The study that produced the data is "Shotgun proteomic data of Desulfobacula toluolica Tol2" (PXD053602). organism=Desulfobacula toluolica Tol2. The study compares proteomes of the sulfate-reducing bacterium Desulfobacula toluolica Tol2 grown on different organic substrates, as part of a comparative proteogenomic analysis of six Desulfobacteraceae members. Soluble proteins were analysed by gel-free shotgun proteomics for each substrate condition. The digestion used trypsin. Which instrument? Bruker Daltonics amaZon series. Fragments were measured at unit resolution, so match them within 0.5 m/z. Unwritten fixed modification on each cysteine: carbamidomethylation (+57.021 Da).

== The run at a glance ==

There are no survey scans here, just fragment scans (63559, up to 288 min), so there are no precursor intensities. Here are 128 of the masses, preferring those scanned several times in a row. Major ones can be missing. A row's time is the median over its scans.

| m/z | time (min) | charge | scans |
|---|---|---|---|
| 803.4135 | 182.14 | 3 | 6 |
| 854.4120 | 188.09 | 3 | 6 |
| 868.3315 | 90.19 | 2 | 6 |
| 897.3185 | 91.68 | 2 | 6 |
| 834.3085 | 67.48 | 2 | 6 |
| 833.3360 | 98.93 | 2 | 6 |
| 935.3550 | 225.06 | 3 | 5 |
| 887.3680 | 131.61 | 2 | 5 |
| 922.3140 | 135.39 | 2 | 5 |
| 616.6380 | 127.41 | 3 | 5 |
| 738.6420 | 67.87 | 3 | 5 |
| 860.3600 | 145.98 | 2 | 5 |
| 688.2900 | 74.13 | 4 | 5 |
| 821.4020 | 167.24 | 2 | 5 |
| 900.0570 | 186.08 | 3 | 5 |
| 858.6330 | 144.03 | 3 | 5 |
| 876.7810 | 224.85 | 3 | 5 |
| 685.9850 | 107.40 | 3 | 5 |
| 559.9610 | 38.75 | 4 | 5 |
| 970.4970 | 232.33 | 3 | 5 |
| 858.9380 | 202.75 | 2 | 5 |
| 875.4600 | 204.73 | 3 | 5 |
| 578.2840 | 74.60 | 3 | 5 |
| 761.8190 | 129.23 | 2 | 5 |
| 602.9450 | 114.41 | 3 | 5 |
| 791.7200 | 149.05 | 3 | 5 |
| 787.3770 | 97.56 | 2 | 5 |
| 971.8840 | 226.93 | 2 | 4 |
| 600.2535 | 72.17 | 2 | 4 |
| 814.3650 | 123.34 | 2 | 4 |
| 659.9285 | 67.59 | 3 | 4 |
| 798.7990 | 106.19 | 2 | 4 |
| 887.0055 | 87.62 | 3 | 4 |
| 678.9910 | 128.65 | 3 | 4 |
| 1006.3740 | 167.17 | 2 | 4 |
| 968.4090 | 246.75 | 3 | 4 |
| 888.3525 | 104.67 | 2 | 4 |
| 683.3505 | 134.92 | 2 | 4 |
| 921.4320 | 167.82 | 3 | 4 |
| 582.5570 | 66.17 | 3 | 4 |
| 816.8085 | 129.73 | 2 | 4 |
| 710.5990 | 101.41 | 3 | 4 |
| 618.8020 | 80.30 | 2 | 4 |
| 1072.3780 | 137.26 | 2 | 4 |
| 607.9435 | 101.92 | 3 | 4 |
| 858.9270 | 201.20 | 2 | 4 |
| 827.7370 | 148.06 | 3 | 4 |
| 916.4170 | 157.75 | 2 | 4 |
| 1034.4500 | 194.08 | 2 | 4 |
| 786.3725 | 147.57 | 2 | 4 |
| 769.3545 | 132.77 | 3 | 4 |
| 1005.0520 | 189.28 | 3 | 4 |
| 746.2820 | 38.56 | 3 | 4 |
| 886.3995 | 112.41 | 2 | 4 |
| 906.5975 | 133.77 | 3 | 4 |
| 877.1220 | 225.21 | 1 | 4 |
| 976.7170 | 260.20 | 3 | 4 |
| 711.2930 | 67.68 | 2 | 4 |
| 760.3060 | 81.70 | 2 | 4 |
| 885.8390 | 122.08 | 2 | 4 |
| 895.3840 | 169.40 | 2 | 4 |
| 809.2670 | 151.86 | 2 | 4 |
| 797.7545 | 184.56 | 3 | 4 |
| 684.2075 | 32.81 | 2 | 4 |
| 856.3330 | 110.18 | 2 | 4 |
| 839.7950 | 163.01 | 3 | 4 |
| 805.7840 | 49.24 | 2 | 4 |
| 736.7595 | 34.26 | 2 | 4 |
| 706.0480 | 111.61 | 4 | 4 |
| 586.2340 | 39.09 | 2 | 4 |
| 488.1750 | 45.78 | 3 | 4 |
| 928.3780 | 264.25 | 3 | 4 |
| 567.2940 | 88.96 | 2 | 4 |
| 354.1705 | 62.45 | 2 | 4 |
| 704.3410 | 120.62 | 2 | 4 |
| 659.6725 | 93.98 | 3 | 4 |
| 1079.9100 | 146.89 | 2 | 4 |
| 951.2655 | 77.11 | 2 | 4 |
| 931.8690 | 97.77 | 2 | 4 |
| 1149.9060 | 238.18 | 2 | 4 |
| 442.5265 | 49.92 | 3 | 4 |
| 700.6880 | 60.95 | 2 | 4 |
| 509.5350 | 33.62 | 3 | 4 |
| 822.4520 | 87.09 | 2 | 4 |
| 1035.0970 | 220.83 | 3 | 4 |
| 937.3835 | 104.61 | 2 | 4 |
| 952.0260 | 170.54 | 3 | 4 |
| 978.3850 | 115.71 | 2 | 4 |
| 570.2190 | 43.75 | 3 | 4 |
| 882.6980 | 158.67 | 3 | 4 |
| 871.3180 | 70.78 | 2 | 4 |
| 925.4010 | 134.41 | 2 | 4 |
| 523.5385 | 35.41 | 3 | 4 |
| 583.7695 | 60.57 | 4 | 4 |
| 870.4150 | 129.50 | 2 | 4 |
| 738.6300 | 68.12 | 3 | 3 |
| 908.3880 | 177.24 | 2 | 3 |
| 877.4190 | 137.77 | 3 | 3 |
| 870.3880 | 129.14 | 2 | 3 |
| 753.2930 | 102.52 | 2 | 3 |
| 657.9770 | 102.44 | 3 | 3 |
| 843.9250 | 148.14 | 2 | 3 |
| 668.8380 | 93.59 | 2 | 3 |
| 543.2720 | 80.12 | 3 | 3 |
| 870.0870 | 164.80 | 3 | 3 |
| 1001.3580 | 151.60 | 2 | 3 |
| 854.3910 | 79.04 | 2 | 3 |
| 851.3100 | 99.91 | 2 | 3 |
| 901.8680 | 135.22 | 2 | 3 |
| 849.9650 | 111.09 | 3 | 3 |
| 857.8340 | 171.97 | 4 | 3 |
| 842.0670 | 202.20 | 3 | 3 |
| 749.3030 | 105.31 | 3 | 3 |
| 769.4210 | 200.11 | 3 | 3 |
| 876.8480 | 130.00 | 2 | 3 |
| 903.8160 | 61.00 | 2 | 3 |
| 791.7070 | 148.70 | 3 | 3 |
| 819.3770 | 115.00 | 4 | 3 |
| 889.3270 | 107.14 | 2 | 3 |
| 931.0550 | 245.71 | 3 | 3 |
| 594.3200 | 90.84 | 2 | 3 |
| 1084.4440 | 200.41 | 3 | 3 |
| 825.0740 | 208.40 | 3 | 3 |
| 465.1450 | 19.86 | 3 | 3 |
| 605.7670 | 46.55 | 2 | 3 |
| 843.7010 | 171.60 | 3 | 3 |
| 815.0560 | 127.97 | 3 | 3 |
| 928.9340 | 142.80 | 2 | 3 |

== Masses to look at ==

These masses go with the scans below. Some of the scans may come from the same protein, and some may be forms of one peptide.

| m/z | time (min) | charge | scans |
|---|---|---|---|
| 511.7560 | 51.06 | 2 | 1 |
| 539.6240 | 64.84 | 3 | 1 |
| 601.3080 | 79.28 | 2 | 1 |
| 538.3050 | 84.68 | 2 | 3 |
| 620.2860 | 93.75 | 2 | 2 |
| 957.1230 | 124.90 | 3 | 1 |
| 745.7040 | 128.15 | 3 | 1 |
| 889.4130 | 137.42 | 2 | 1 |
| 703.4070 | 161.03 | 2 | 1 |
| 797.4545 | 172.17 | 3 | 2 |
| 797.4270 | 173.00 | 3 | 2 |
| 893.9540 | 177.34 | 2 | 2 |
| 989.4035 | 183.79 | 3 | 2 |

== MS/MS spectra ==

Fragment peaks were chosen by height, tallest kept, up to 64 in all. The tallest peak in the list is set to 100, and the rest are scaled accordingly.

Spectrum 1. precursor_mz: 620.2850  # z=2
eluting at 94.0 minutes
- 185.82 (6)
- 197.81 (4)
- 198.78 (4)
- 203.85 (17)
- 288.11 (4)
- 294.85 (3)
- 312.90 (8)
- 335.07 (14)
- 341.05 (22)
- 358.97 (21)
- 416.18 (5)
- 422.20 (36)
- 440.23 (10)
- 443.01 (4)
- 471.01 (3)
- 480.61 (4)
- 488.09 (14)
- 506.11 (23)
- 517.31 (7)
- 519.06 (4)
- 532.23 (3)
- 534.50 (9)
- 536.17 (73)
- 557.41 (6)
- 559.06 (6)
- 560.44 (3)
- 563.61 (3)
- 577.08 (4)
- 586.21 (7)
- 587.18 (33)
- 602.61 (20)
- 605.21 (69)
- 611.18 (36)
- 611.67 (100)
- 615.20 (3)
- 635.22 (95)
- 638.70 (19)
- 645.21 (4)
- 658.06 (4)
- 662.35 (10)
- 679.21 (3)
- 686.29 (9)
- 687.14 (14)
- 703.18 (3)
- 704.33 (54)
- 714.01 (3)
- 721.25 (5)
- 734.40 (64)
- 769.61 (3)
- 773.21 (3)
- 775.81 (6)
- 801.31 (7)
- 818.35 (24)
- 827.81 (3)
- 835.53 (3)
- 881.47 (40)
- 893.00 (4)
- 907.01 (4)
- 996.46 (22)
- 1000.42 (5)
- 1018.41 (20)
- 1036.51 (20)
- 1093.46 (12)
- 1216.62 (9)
Matched peaks:
* 335.07 = y3
* 422.20 = y4
* 536.17 = y5
* 635.22 = y6
* 734.40 = y7
* 881.47 = y8
* 996.46 = y9
* 534.50 = y10++
* 506.11 = b5
* 605.21 = b6
* 704.33 = b7
* 818.35 = b8
* 1036.51 = b10
* 1093.46 = b11
* 341.05 = b4-H2O
* 488.09 = b5-H2O
* 587.18 = b6-H2O
* 686.29 = b7-H2O
* 801.31 = b8-NH3
* 1018.41 = b10-H2O
* 358.97 = b4 or y7-H2O++
* 611.67 = p-H2O++
Likeliest peptide: N[Deamidated]GADFVVNSMGK [0.99]
Protein: Had: 6-hydroxycyclohex-1-ene-1-carboxyl-CoA dehydrogenase (had, K0NFR9)

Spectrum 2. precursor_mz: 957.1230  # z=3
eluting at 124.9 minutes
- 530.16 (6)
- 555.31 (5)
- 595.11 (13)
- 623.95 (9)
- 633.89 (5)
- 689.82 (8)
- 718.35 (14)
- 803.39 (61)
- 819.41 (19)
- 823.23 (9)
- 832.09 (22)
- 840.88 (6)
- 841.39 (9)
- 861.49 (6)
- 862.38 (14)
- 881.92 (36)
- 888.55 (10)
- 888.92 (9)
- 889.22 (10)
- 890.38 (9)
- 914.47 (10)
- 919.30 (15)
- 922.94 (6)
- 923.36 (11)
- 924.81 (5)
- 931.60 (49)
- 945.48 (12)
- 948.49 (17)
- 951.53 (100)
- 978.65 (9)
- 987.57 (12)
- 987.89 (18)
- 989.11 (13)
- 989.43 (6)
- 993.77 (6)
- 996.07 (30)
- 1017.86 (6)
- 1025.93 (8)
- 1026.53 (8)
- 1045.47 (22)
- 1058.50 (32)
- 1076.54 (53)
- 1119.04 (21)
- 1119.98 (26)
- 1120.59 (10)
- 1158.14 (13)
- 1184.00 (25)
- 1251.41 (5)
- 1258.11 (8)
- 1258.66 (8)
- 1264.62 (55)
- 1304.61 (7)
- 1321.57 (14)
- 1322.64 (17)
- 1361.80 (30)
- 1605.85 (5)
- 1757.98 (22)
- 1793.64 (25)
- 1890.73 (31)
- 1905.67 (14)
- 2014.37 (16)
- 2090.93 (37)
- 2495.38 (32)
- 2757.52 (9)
Matched peaks:
* 555.31 = y5
* 718.35 = y6
* 819.41 = y7
* 948.49 = y8
* 1076.54 = y9
* 689.82 = y12++
* 1605.85 = y14
* 803.39 = y14++
* 881.92 = y15++
* 996.07 = y17++
* 1045.47 = y18++
* 1119.04 = y19++
* 1184.00 = y20++
* 2495.38 = y21
* 1321.57 = y22++
* 1264.62 = b10
* 1361.80 = b11
* 841.39 = b14++
* 1025.93 = b17++
* 1158.14 = b19++
* 1258.11 = b21++
* 1058.50 = y9-H2O
* 922.94 = y16-H2O++
* 861.49 = b7-H2O
* 862.38 = b7-NH3
* 989.43 = b8-H2O
* 623.95 = b10-H2O++
* 832.09 = b14-H2O++
* 888.55 = b15-H2O++
* 951.53 = p-H2O+++
Likeliest peptide: INFEEFVQTRPMSTIQETYAEAHK [0.99]
Protein: Had: 6-hydroxycyclohex-1-ene-1-carboxyl-CoA dehydrogenase (had, K0NFR9)

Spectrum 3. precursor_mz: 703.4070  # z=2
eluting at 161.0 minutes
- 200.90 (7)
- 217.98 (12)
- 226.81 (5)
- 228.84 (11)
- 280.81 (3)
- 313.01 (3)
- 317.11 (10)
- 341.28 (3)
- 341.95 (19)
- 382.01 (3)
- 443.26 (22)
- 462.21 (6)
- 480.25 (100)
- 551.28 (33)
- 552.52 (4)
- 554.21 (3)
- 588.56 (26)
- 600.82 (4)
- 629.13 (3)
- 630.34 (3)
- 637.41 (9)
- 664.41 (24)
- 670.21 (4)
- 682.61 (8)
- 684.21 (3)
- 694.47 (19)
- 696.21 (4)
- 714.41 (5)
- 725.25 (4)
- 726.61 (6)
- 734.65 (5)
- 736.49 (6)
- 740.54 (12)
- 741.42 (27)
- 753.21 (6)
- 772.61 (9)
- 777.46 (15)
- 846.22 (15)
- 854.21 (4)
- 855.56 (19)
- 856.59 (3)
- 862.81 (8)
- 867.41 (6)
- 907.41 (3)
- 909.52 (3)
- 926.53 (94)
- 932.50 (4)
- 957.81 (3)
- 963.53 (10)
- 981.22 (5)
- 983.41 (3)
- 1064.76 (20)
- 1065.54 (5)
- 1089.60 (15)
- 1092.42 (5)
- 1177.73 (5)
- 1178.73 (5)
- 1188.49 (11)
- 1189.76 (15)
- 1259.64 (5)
Matched peaks:
* 217.98 = y2
* 317.11 = y3
* 480.25 = y4
* 551.28 = y5
* 664.41 = y6
* 777.46 = y7
* 963.53 = y9
* 1064.76 = y10
* 1177.73 = y11
* 443.26 = b4
* 855.56 = b8
* 926.53 = b9
* 1089.60 = b10
* 1188.49 = b11
* 1259.64 = b12
* 462.21 = y4-H2O
* 909.52 = b9-NH3
* 714.41 = a7
* 694.47 = p-H2O++
* 856.59 = b8 isotope
Likeliest peptide: DLITGELIAYVAK [0.99]
Protein: Fumarate reductase flavoprotein subunit (frdA1, K0NH45)

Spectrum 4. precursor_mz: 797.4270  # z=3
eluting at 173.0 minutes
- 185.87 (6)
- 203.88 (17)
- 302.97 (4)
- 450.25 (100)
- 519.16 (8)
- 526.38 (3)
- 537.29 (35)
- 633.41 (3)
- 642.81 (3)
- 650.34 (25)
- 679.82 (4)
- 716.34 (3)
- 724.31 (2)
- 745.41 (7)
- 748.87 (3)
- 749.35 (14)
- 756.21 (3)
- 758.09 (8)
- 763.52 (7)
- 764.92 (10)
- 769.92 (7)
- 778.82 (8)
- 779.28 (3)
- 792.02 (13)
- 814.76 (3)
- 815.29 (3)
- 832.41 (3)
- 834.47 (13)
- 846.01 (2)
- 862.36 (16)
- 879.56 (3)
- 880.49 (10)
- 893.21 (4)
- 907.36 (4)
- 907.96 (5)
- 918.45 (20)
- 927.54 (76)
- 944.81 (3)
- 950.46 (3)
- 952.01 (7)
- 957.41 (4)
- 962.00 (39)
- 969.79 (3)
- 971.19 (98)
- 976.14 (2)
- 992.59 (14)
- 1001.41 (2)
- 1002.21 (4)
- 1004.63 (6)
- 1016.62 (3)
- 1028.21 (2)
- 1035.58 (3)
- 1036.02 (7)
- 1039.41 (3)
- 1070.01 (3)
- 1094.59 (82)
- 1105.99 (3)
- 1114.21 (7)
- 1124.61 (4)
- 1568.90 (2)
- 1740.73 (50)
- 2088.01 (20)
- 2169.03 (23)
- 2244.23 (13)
Matched peaks:
* 450.25 = y4
* 537.29 = y5
* 650.34 = y6
* 763.52 = y7
* 834.47 = y8
* 1004.63 = y10
* 764.92 = y15++
* 879.56 = y17++
* 907.96 = y18++
* 952.01 = y19++
* 862.36 = b8
* 1016.62 = b10
* 778.82 = b15++
* 1740.73 = b17
* 927.54 = b18++
* 971.19 = b19++
* 2088.01 = b20
* 1094.59 = b21++
* 2244.23 = b22
* 519.16 = y5-H2O
* 745.41 = y7-H2O
* 769.92 = b15-H2O++
* 918.45 = b18-H2O++
* 962.00 = b19-H2O++
* 1035.58 = b20-H2O++
Likeliest peptide: IFEVSGTKPGQELGLALLSFVGK [0.99]
Protein: Had: 6-hydroxycyclohex-1-ene-1-carboxyl-CoA dehydrogenase (had, K0NFR9)

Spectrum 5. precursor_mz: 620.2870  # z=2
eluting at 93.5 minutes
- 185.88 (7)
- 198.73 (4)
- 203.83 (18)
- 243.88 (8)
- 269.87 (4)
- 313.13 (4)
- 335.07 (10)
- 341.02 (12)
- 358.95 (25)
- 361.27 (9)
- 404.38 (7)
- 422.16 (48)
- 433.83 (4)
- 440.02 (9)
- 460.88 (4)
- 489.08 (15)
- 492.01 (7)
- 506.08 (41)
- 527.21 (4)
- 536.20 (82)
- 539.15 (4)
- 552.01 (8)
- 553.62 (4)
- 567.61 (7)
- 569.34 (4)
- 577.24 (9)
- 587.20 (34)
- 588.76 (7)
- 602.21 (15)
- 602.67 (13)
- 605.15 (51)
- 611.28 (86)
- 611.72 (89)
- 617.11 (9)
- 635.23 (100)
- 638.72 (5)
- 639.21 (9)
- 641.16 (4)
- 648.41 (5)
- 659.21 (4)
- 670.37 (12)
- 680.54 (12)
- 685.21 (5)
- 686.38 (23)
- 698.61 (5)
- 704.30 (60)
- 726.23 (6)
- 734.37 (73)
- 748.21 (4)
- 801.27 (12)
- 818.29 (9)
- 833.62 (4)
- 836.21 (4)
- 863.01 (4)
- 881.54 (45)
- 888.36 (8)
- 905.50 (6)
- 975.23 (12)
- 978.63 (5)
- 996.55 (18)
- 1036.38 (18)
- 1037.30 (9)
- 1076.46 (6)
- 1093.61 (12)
The same precursor as scan 1 and at about the same time. Shared peaks include that scan's b11, y3, y4, y5, y6, y7, y8 and y9.
Matched peaks:
* 335.07 = y3
* 422.16 = y4
* 536.20 = y5
* 635.23 = y6
* 734.37 = y7
* 881.54 = y8
* 996.55 = y9
* 243.88 = b3
* 358.95 = b4
* 506.08 = b5
* 605.15 = b6
* 704.30 = b7
* 818.29 = b8
* 905.50 = b9
* 1036.38 = b10
* 1093.61 = b11
* 341.02 = b4-H2O
* 489.08 = b5-NH3
* 587.20 = b6-H2O
* 686.38 = b7-H2O
* 801.27 = b8-NH3
* 888.36 = b9-NH3
* 1076.46 = b11-NH3
* 577.24 = a6
* 611.72 = p-H2O++
* 1037.30 = b10 isotope
Likeliest peptide: N[Deamidated]GADFVVNSMGK [0.98]
Protein: Had: 6-hydroxycyclohex-1-ene-1-carboxyl-CoA dehydrogenase (had, K0NFR9)

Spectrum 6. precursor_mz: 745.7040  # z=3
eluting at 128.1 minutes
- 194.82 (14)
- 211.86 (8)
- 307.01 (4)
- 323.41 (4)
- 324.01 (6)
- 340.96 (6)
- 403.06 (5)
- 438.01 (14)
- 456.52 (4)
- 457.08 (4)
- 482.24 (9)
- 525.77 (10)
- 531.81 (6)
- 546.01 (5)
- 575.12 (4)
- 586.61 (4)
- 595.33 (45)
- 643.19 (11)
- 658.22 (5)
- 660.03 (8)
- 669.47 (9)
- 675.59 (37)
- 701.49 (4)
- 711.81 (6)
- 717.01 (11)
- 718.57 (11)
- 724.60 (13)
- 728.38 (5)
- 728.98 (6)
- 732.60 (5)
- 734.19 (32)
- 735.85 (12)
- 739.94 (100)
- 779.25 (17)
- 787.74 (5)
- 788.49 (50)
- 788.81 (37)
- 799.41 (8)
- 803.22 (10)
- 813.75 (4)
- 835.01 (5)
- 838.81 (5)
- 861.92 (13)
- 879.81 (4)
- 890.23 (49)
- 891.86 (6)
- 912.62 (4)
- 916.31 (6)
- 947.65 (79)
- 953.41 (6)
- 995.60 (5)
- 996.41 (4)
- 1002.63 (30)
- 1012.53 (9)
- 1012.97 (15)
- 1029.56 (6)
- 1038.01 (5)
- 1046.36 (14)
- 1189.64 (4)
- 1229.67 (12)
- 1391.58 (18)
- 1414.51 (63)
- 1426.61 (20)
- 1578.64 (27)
Matched peaks:
* 482.24 = y8++
* 1189.64 = y10
* 595.33 = y10++
* 1391.58 = y12
* 788.49 = y14++
* 861.92 = y15++
* 890.23 = y16++
* 947.65 = y17++
* 1012.97 = y18++
* 675.59 = y18+++
* 211.86 = b2
* 340.96 = b3
* 660.03 = b6
* 1046.36 = b10
* 669.47 = y18-H2O+++
* 438.01 = b4-H2O
* 643.19 = b6-NH3
Likeliest peptide: NPEN[Deamidated]GFPSSDPELFKEVLSK [0.90]
Protein: Conserved uncharacterized protein, DUF849 (TOL2_C18210, K0NMQ6)

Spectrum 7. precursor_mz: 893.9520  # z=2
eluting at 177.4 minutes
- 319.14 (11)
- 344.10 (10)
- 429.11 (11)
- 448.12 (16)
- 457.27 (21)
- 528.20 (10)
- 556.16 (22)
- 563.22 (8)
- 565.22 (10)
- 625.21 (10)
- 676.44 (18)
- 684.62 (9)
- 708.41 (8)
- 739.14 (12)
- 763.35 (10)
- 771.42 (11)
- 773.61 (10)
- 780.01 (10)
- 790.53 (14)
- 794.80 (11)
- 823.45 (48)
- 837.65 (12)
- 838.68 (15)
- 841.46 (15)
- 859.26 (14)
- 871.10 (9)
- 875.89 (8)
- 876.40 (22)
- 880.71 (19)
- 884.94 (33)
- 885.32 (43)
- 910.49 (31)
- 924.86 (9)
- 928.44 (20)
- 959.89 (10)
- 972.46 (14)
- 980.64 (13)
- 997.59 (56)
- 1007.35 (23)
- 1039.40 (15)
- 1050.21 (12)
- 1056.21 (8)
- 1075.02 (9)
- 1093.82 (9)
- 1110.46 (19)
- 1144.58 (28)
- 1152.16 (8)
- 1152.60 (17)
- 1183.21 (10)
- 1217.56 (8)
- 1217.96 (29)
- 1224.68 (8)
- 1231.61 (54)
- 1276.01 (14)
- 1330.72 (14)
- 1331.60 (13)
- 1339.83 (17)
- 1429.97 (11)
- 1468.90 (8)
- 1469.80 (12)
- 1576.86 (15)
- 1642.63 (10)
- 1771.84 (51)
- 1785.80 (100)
Matched peaks:
* 319.14 = y3
* 448.12 = y4
* 563.22 = y5
* 676.44 = y6
* 823.45 = y7
* 910.49 = y8
* 997.59 = y9
* 1144.58 = y10
* 1231.61 = y11
* 1330.72 = y12
* 1576.86 = y14
* 837.65 = y15++
* 457.27 = b4
* 790.53 = b7
* 1224.68 = b11
* 1339.83 = b12
* 1468.90 = b13
* 885.32 = p-H2O++
* 1331.60 = y12 isotope
Likeliest peptide: IPFVVSFSSFLDETAK [0.99]
Protein: Predicted, olybdopterin oxidoreductase (TOL2_C18920, K0NJL6)

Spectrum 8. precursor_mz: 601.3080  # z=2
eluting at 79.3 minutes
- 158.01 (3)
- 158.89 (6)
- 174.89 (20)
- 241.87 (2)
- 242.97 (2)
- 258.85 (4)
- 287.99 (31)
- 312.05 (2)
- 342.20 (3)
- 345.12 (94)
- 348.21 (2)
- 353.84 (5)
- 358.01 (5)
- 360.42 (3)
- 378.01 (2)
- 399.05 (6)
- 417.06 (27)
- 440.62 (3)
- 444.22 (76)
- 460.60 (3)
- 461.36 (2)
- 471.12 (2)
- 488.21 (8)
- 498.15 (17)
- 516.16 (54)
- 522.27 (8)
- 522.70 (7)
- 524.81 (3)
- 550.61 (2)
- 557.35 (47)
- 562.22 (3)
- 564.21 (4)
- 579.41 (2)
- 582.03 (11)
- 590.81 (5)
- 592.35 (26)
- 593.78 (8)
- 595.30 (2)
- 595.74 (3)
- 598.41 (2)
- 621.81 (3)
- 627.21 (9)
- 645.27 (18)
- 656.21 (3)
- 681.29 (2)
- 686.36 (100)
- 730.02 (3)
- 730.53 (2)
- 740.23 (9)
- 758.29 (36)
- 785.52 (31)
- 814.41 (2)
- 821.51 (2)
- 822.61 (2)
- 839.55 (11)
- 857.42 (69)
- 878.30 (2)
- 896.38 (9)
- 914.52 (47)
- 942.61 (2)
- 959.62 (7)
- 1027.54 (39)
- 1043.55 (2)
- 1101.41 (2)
Matched peaks:
* 174.89 = y1
* 345.12 = y3
* 444.22 = y4
* 557.35 = y5
* 686.36 = y6
* 785.52 = y7
* 914.52 = y8
* 1043.55 = y9
* 522.27 = y9++
* 158.89 = b2
* 417.06 = b4
* 516.16 = b5
* 645.27 = b6
* 758.29 = b7
* 857.42 = b8
* 1027.54 = b10
* 158.01 = y1-NH3
* 399.05 = b4-H2O
* 498.15 = b5-H2O
* 627.21 = b6-H2O
* 740.23 = b7-H2O
* 839.55 = b8-H2O
* 488.21 = a5
* 287.99 = b3 or y2
* 896.38 = b9-H2O or y8-H2O
* 592.35 = p-H2O++
Likeliest peptide: TGEEVEIVGIR [0.99]
Protein: Elongation factor Tu (tuf2, K0NNP6)

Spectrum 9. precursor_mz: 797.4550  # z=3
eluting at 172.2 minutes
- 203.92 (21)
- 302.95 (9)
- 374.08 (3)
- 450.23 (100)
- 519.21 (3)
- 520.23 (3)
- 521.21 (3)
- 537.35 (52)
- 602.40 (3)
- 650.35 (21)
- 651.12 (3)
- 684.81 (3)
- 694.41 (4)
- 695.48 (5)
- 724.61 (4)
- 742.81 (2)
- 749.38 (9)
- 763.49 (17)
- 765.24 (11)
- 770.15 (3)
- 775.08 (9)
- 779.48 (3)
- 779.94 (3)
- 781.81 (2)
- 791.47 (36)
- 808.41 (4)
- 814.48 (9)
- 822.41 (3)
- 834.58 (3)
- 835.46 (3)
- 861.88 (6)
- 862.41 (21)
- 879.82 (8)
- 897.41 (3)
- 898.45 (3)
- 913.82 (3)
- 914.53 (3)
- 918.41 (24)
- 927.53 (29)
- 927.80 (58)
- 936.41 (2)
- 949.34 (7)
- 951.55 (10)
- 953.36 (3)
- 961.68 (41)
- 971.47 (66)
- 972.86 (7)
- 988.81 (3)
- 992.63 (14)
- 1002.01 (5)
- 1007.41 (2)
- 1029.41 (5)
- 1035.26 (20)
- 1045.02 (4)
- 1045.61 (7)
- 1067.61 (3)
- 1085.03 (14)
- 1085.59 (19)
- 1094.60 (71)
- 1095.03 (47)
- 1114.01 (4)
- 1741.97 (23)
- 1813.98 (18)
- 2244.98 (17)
The same precursor as scan 4. Recurring here: scan 4's y4, y5, y6, y7, y8, y15++, y17++ and y19++.
Matched peaks:
* 203.92 = y2
* 302.95 = y3
* 450.23 = y4
* 537.35 = y5
* 650.35 = y6
* 763.49 = y7
* 834.58 = y8
* 765.24 = y15++
* 879.82 = y17++
* 951.55 = y19++
* 862.41 = b8
* 814.48 = b16++
* 927.80 = b18++
* 971.47 = b19++
* 1045.02 = b20++
* 1094.60 = b21++
* 519.21 = y5-H2O
* 520.23 = y5-NH3
* 684.81 = b13-H2O++
* 861.88 = b17-H2O++
* 918.41 = b18-H2O++
* 1085.03 = b21-H2O++
* 791.47 = p-H2O+++
Likeliest peptide: IFEVSGTKPGQELGLALLSFVGK [0.90]
Protein: Had: 6-hydroxycyclohex-1-ene-1-carboxyl-CoA dehydrogenase (had, K0NFR9)

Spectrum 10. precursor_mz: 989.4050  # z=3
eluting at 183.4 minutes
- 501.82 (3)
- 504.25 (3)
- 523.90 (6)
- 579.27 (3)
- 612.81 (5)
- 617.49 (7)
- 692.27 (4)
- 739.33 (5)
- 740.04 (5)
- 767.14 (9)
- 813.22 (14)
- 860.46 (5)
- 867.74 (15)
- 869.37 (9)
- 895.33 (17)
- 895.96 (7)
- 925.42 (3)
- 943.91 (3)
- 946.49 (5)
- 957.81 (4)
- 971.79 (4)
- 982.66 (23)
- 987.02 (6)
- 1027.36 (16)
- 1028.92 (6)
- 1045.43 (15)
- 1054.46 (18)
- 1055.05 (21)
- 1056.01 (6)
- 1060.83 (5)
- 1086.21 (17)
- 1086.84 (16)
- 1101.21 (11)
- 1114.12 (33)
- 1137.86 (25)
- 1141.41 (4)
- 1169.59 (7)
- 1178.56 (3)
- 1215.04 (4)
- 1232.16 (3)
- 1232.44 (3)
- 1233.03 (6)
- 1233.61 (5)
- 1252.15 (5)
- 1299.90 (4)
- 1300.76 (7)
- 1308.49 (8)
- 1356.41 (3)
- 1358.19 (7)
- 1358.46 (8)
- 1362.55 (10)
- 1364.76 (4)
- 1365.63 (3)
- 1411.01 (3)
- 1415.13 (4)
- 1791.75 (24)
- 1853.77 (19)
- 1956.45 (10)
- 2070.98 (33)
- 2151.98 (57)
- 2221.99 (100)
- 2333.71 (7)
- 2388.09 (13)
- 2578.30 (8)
Matched peaks:
* 579.27 = y5
* 739.33 = b6
* 504.25 = b9++
* 612.81 = b11++
* 2388.09 = b22
* 1252.15 = b23++
* 1364.76 = b13-H2O
* 1137.86 = b21-NH3++
* 1365.63 = b13-H2O isotope
Likeliest peptide: CSKHLLNGPCGGTSNSMCEISPDVDCA [0.85]
Protein: Methylene-tetrahydrofolate reductase C-terminal-like domain-containing protein (TOL2_C25710, K0NIF4)

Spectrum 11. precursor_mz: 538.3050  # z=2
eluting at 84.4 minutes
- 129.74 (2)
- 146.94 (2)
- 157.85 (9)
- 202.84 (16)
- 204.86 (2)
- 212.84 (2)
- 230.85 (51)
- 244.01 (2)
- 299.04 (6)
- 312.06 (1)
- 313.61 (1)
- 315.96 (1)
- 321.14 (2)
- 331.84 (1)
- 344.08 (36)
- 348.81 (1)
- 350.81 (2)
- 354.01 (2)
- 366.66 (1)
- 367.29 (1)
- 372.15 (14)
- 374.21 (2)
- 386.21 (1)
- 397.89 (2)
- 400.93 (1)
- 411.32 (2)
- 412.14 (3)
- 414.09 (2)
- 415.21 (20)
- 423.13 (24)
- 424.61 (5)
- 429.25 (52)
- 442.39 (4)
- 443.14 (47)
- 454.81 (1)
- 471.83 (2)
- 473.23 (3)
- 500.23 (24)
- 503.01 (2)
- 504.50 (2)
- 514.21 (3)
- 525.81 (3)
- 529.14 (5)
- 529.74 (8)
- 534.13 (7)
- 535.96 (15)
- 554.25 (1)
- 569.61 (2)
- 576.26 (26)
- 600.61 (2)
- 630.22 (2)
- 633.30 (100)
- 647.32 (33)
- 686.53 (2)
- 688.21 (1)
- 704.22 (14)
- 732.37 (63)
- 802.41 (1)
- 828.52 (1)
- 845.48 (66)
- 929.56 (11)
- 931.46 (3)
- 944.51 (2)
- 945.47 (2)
Matched peaks:
* 146.94 = y1
* 372.15 = y3
* 429.25 = y4
* 576.26 = y5
* 633.30 = y6
* 732.37 = y7
* 845.48 = y8
* 423.13 = y8++
* 473.23 = y9++
* 344.08 = b3
* 443.14 = b4
* 500.23 = b5
* 647.32 = b6
* 704.22 = b7
* 929.56 = b9
* 412.14 = y4-NH3
* 415.21 = a4
Likeliest peptide: MVIVGFGPQK [0.99]
Protein: Had: 6-hydroxycyclohex-1-ene-1-carboxyl-CoA dehydrogenase (had, K0NFR9)

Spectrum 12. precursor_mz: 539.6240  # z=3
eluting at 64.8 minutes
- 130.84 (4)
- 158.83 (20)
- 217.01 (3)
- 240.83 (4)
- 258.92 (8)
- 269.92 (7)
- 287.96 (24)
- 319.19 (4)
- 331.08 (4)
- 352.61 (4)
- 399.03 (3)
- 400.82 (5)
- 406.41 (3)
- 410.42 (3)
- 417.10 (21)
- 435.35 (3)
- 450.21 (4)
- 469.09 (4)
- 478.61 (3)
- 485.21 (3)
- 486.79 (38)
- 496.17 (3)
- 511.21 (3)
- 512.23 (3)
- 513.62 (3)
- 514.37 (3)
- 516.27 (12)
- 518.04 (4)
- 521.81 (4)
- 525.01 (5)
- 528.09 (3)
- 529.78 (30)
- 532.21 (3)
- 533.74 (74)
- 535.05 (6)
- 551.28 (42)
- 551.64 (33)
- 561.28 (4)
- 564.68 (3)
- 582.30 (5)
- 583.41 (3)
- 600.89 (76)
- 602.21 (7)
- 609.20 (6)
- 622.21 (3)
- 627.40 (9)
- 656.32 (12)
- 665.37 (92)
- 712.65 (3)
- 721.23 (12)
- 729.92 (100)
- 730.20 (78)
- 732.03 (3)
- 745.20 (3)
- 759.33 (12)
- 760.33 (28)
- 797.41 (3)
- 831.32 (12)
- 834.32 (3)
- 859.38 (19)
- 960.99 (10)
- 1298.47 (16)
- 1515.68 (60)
Against scan 8, this peptide measures about 415.25 Da heavier. Shared peaks include that scan's b2, b4 and b5. Shifted by that mass, divided by the ion's charge: that scan's y3 to 760.33 (y7 here), y4 to 859.38 (y8 here), y9++ to 729.92 (y13++ here).
Matched peaks:
* 319.19 = y3
* 760.33 = y7
* 859.38 = y8
* 486.79 = y9++
* 551.28 = y10++
* 600.89 = y11++
* 665.37 = y12++
* 729.92 = y13++
* 1515.68 = y14
* 158.83 = b2
* 287.96 = b3
* 417.10 = b4
* 516.27 = b5
* 514.37 = b10++
* 1298.47 = b12
* 656.32 = y12-H2O++
* 269.92 = b3-H2O
* 399.03 = b4-H2O
* 721.23 = y13-NH3++ or y13-H2O++
* 533.74 = p-H2O+++
Likeliest peptide: TGEEVEIVGIRDTAK [0.99]
Protein: Elongation factor Tu (tuf2, K0NNP6)

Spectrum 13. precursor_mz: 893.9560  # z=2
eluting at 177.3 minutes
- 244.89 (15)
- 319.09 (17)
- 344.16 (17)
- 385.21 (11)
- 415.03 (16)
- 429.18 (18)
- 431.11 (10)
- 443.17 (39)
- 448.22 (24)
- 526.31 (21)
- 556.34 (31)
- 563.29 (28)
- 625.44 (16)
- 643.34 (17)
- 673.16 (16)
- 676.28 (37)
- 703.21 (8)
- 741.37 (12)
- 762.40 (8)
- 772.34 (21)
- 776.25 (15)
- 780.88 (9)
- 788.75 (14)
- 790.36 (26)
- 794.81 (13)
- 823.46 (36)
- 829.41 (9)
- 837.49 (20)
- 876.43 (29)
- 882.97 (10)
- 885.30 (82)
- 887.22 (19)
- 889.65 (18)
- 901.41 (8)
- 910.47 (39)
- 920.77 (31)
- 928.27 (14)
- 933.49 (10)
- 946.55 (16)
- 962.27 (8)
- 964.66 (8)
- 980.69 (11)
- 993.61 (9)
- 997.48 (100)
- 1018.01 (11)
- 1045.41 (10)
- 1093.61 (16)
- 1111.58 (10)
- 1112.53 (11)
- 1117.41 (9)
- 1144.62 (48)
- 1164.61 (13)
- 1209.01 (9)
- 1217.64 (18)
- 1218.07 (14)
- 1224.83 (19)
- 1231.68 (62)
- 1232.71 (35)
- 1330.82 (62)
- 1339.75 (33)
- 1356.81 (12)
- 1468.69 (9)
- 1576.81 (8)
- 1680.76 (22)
Same precursor as scan 7 and at about the same time. The peaks in common include that scan's y7, y8, y9, y10, y11, y12, y14 and y15++.
Matched peaks:
* 319.09 = y3
* 448.22 = y4
* 563.29 = y5
* 676.28 = y6
* 823.46 = y7
* 910.47 = y8
* 997.48 = y9
* 1144.62 = y10
* 1231.68 = y11
* 1330.82 = y12
* 1576.81 = y14
* 837.49 = y15++
* 556.34 = b5
* 643.34 = b6
* 790.36 = b7
* 964.66 = b9
* 1111.58 = b10
* 1224.83 = b11
* 1339.75 = b12
* 1468.69 = b13
* 625.44 = b6-H2O
* 946.55 = b9-H2O
* 1093.61 = b10-H2O
* 762.40 = a7
* 885.30 = p-H2O++
* 1232.71 = y11 isotope
Likeliest peptide: IPFVVSFSSFLDETAK [0.99]
Protein: Predicted, olybdopterin oxidoreductase (TOL2_C18920, K0NJL6)

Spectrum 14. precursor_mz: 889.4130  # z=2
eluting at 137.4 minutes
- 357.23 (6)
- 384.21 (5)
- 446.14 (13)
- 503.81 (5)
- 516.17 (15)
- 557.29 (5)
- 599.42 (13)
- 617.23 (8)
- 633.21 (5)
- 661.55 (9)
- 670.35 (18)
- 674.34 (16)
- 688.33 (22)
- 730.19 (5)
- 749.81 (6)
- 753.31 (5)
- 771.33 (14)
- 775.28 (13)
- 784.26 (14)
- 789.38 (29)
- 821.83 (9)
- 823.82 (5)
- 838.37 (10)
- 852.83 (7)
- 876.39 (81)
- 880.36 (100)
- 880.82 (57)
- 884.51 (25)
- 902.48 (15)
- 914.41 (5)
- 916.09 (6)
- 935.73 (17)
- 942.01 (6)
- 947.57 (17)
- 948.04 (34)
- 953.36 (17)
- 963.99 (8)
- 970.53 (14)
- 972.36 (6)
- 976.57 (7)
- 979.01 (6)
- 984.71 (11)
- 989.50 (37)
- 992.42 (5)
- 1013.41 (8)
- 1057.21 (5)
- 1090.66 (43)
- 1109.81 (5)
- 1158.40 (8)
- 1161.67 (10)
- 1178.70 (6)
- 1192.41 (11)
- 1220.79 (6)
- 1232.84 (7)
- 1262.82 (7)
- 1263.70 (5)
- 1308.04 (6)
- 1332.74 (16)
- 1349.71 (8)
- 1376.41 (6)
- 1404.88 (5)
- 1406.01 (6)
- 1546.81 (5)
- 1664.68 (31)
Matched peaks: none
Likeliest peptide: unidentified

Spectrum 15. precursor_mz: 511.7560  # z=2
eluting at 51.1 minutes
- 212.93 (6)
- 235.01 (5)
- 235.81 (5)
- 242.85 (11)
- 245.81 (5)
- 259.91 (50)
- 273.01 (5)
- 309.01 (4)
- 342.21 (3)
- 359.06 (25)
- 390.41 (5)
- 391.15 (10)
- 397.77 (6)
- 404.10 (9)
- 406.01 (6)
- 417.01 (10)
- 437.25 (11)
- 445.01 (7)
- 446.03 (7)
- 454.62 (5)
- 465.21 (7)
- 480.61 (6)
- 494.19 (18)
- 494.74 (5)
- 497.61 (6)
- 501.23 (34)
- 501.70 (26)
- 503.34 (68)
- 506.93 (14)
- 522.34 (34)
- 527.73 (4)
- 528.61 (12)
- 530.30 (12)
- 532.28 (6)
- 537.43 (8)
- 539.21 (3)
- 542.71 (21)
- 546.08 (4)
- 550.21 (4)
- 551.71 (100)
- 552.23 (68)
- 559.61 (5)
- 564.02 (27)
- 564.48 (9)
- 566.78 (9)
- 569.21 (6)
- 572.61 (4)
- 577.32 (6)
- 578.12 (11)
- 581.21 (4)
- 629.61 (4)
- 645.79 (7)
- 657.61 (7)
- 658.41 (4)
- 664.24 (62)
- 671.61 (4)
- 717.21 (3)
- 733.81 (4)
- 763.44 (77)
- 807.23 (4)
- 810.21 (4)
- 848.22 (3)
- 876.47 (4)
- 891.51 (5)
Matched peaks:
* 391.15 = y3
* 577.32 = y5
* 664.24 = y6
* 763.44 = y7
* 891.51 = y8
* 359.06 = b3
* 446.03 = b4
* 876.47 = b8
* 437.25 = y8-H2O++
* 342.21 = b3-NH3
* 259.91 = b2 or y2
Likeliest peptide: MQVSGEMLK [0.99]
Protein: PadX1: probable membrane anchor for molybdopterin oxidoreductase PadBC (padX1, K0NCJ8)

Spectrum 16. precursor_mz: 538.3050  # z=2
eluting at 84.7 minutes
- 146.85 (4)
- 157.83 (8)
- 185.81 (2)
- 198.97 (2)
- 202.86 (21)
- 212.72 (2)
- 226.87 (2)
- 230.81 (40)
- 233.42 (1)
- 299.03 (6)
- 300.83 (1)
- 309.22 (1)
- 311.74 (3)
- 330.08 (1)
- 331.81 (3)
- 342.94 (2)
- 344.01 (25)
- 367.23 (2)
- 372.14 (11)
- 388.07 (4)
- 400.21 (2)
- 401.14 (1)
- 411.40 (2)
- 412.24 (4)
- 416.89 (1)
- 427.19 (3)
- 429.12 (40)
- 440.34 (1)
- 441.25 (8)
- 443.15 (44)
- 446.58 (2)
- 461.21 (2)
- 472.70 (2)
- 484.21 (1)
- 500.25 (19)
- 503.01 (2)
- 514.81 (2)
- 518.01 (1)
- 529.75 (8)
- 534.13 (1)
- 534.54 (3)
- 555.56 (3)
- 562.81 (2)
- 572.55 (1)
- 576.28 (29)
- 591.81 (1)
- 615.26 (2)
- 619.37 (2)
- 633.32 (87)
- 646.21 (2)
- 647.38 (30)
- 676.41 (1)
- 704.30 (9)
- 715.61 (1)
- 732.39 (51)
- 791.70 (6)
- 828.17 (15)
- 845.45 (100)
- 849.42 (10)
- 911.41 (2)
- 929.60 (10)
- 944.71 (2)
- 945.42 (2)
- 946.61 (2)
Same precursor as scan 11 and at about the same time. Shared peaks include scan 11's b7, b9, y3, y4, y5, y6, y7 and y8.
Matched peaks:
* 372.14 = y3
* 429.12 = y4
* 576.28 = y5
* 633.32 = y6
* 732.39 = y7
* 845.45 = y8
* 230.81 = b2
* 344.01 = b3
* 443.15 = b4
* 500.25 = b5
* 647.38 = b6
* 704.30 = b7
* 929.60 = b9
* 412.24 = y4-NH3
* 202.86 = a2
* 619.37 = a6
Likeliest peptide: MVIVGFGPQK [0.99]
Protein: Had: 6-hydroxycyclohex-1-ene-1-carboxyl-CoA dehydrogenase (had, K0NFR9)

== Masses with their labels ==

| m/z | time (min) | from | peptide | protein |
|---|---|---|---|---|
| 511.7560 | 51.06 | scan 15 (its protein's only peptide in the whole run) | MQVSGEMLK | padX1 (rests on one peptide) |
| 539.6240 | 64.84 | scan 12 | TGEEVEIVGIRDTAK | tuf2 |
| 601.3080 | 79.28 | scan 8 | TGEEVEIVGIR | tuf2 |
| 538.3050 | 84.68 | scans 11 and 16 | MVIVGFGPQK | had |
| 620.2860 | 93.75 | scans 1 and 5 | N[Deamidated]GADFVVNSMGK | had |
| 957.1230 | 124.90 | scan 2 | INFEEFVQTRPMSTIQETYAEAHK | had |
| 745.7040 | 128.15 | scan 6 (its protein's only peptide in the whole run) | NPEN[Deamidated]GFPSSDPELFKEVLSK | Conserved uncharacterized protein, DUF849 (K0NMQ6) (rests on one peptide) |
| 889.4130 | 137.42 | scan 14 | unknown | - |
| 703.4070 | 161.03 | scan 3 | DLITGELIAYVAK | frdA1 |
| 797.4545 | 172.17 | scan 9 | IFEVSGTKPGQELGLALLSFVGK | had |
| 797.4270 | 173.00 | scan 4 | IFEVSGTKPGQELGLALLSFVGK | had |
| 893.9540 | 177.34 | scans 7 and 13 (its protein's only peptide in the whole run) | IPFVVSFSSFLDETAK | Predicted, olybdopterin oxidoreductase (K0NJL6) (rests on one peptide) |
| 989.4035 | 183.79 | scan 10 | CSKHLLNGPCGGTSNSMCEISPDVDCA | Methylene-tetrahydrofolate reductase C-terminal-like domain-containing protein (K0NIF4) |

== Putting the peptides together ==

- Scans 1, 2, 4, 5, 9, 11 and 16: 4 peptides of Had: 6-hydroxycyclohex-1-ene-1-carboxyl-CoA dehydrogenase (had, K0NFR9). These scans cover residues 228-239, 264-296 and 334-357 of its 370 residues.
- Scans 8 and 12: 2 peptides of Elongation factor Tu (tuf2, K0NNP6). These scans cover residues 242-256 of its 397 residues.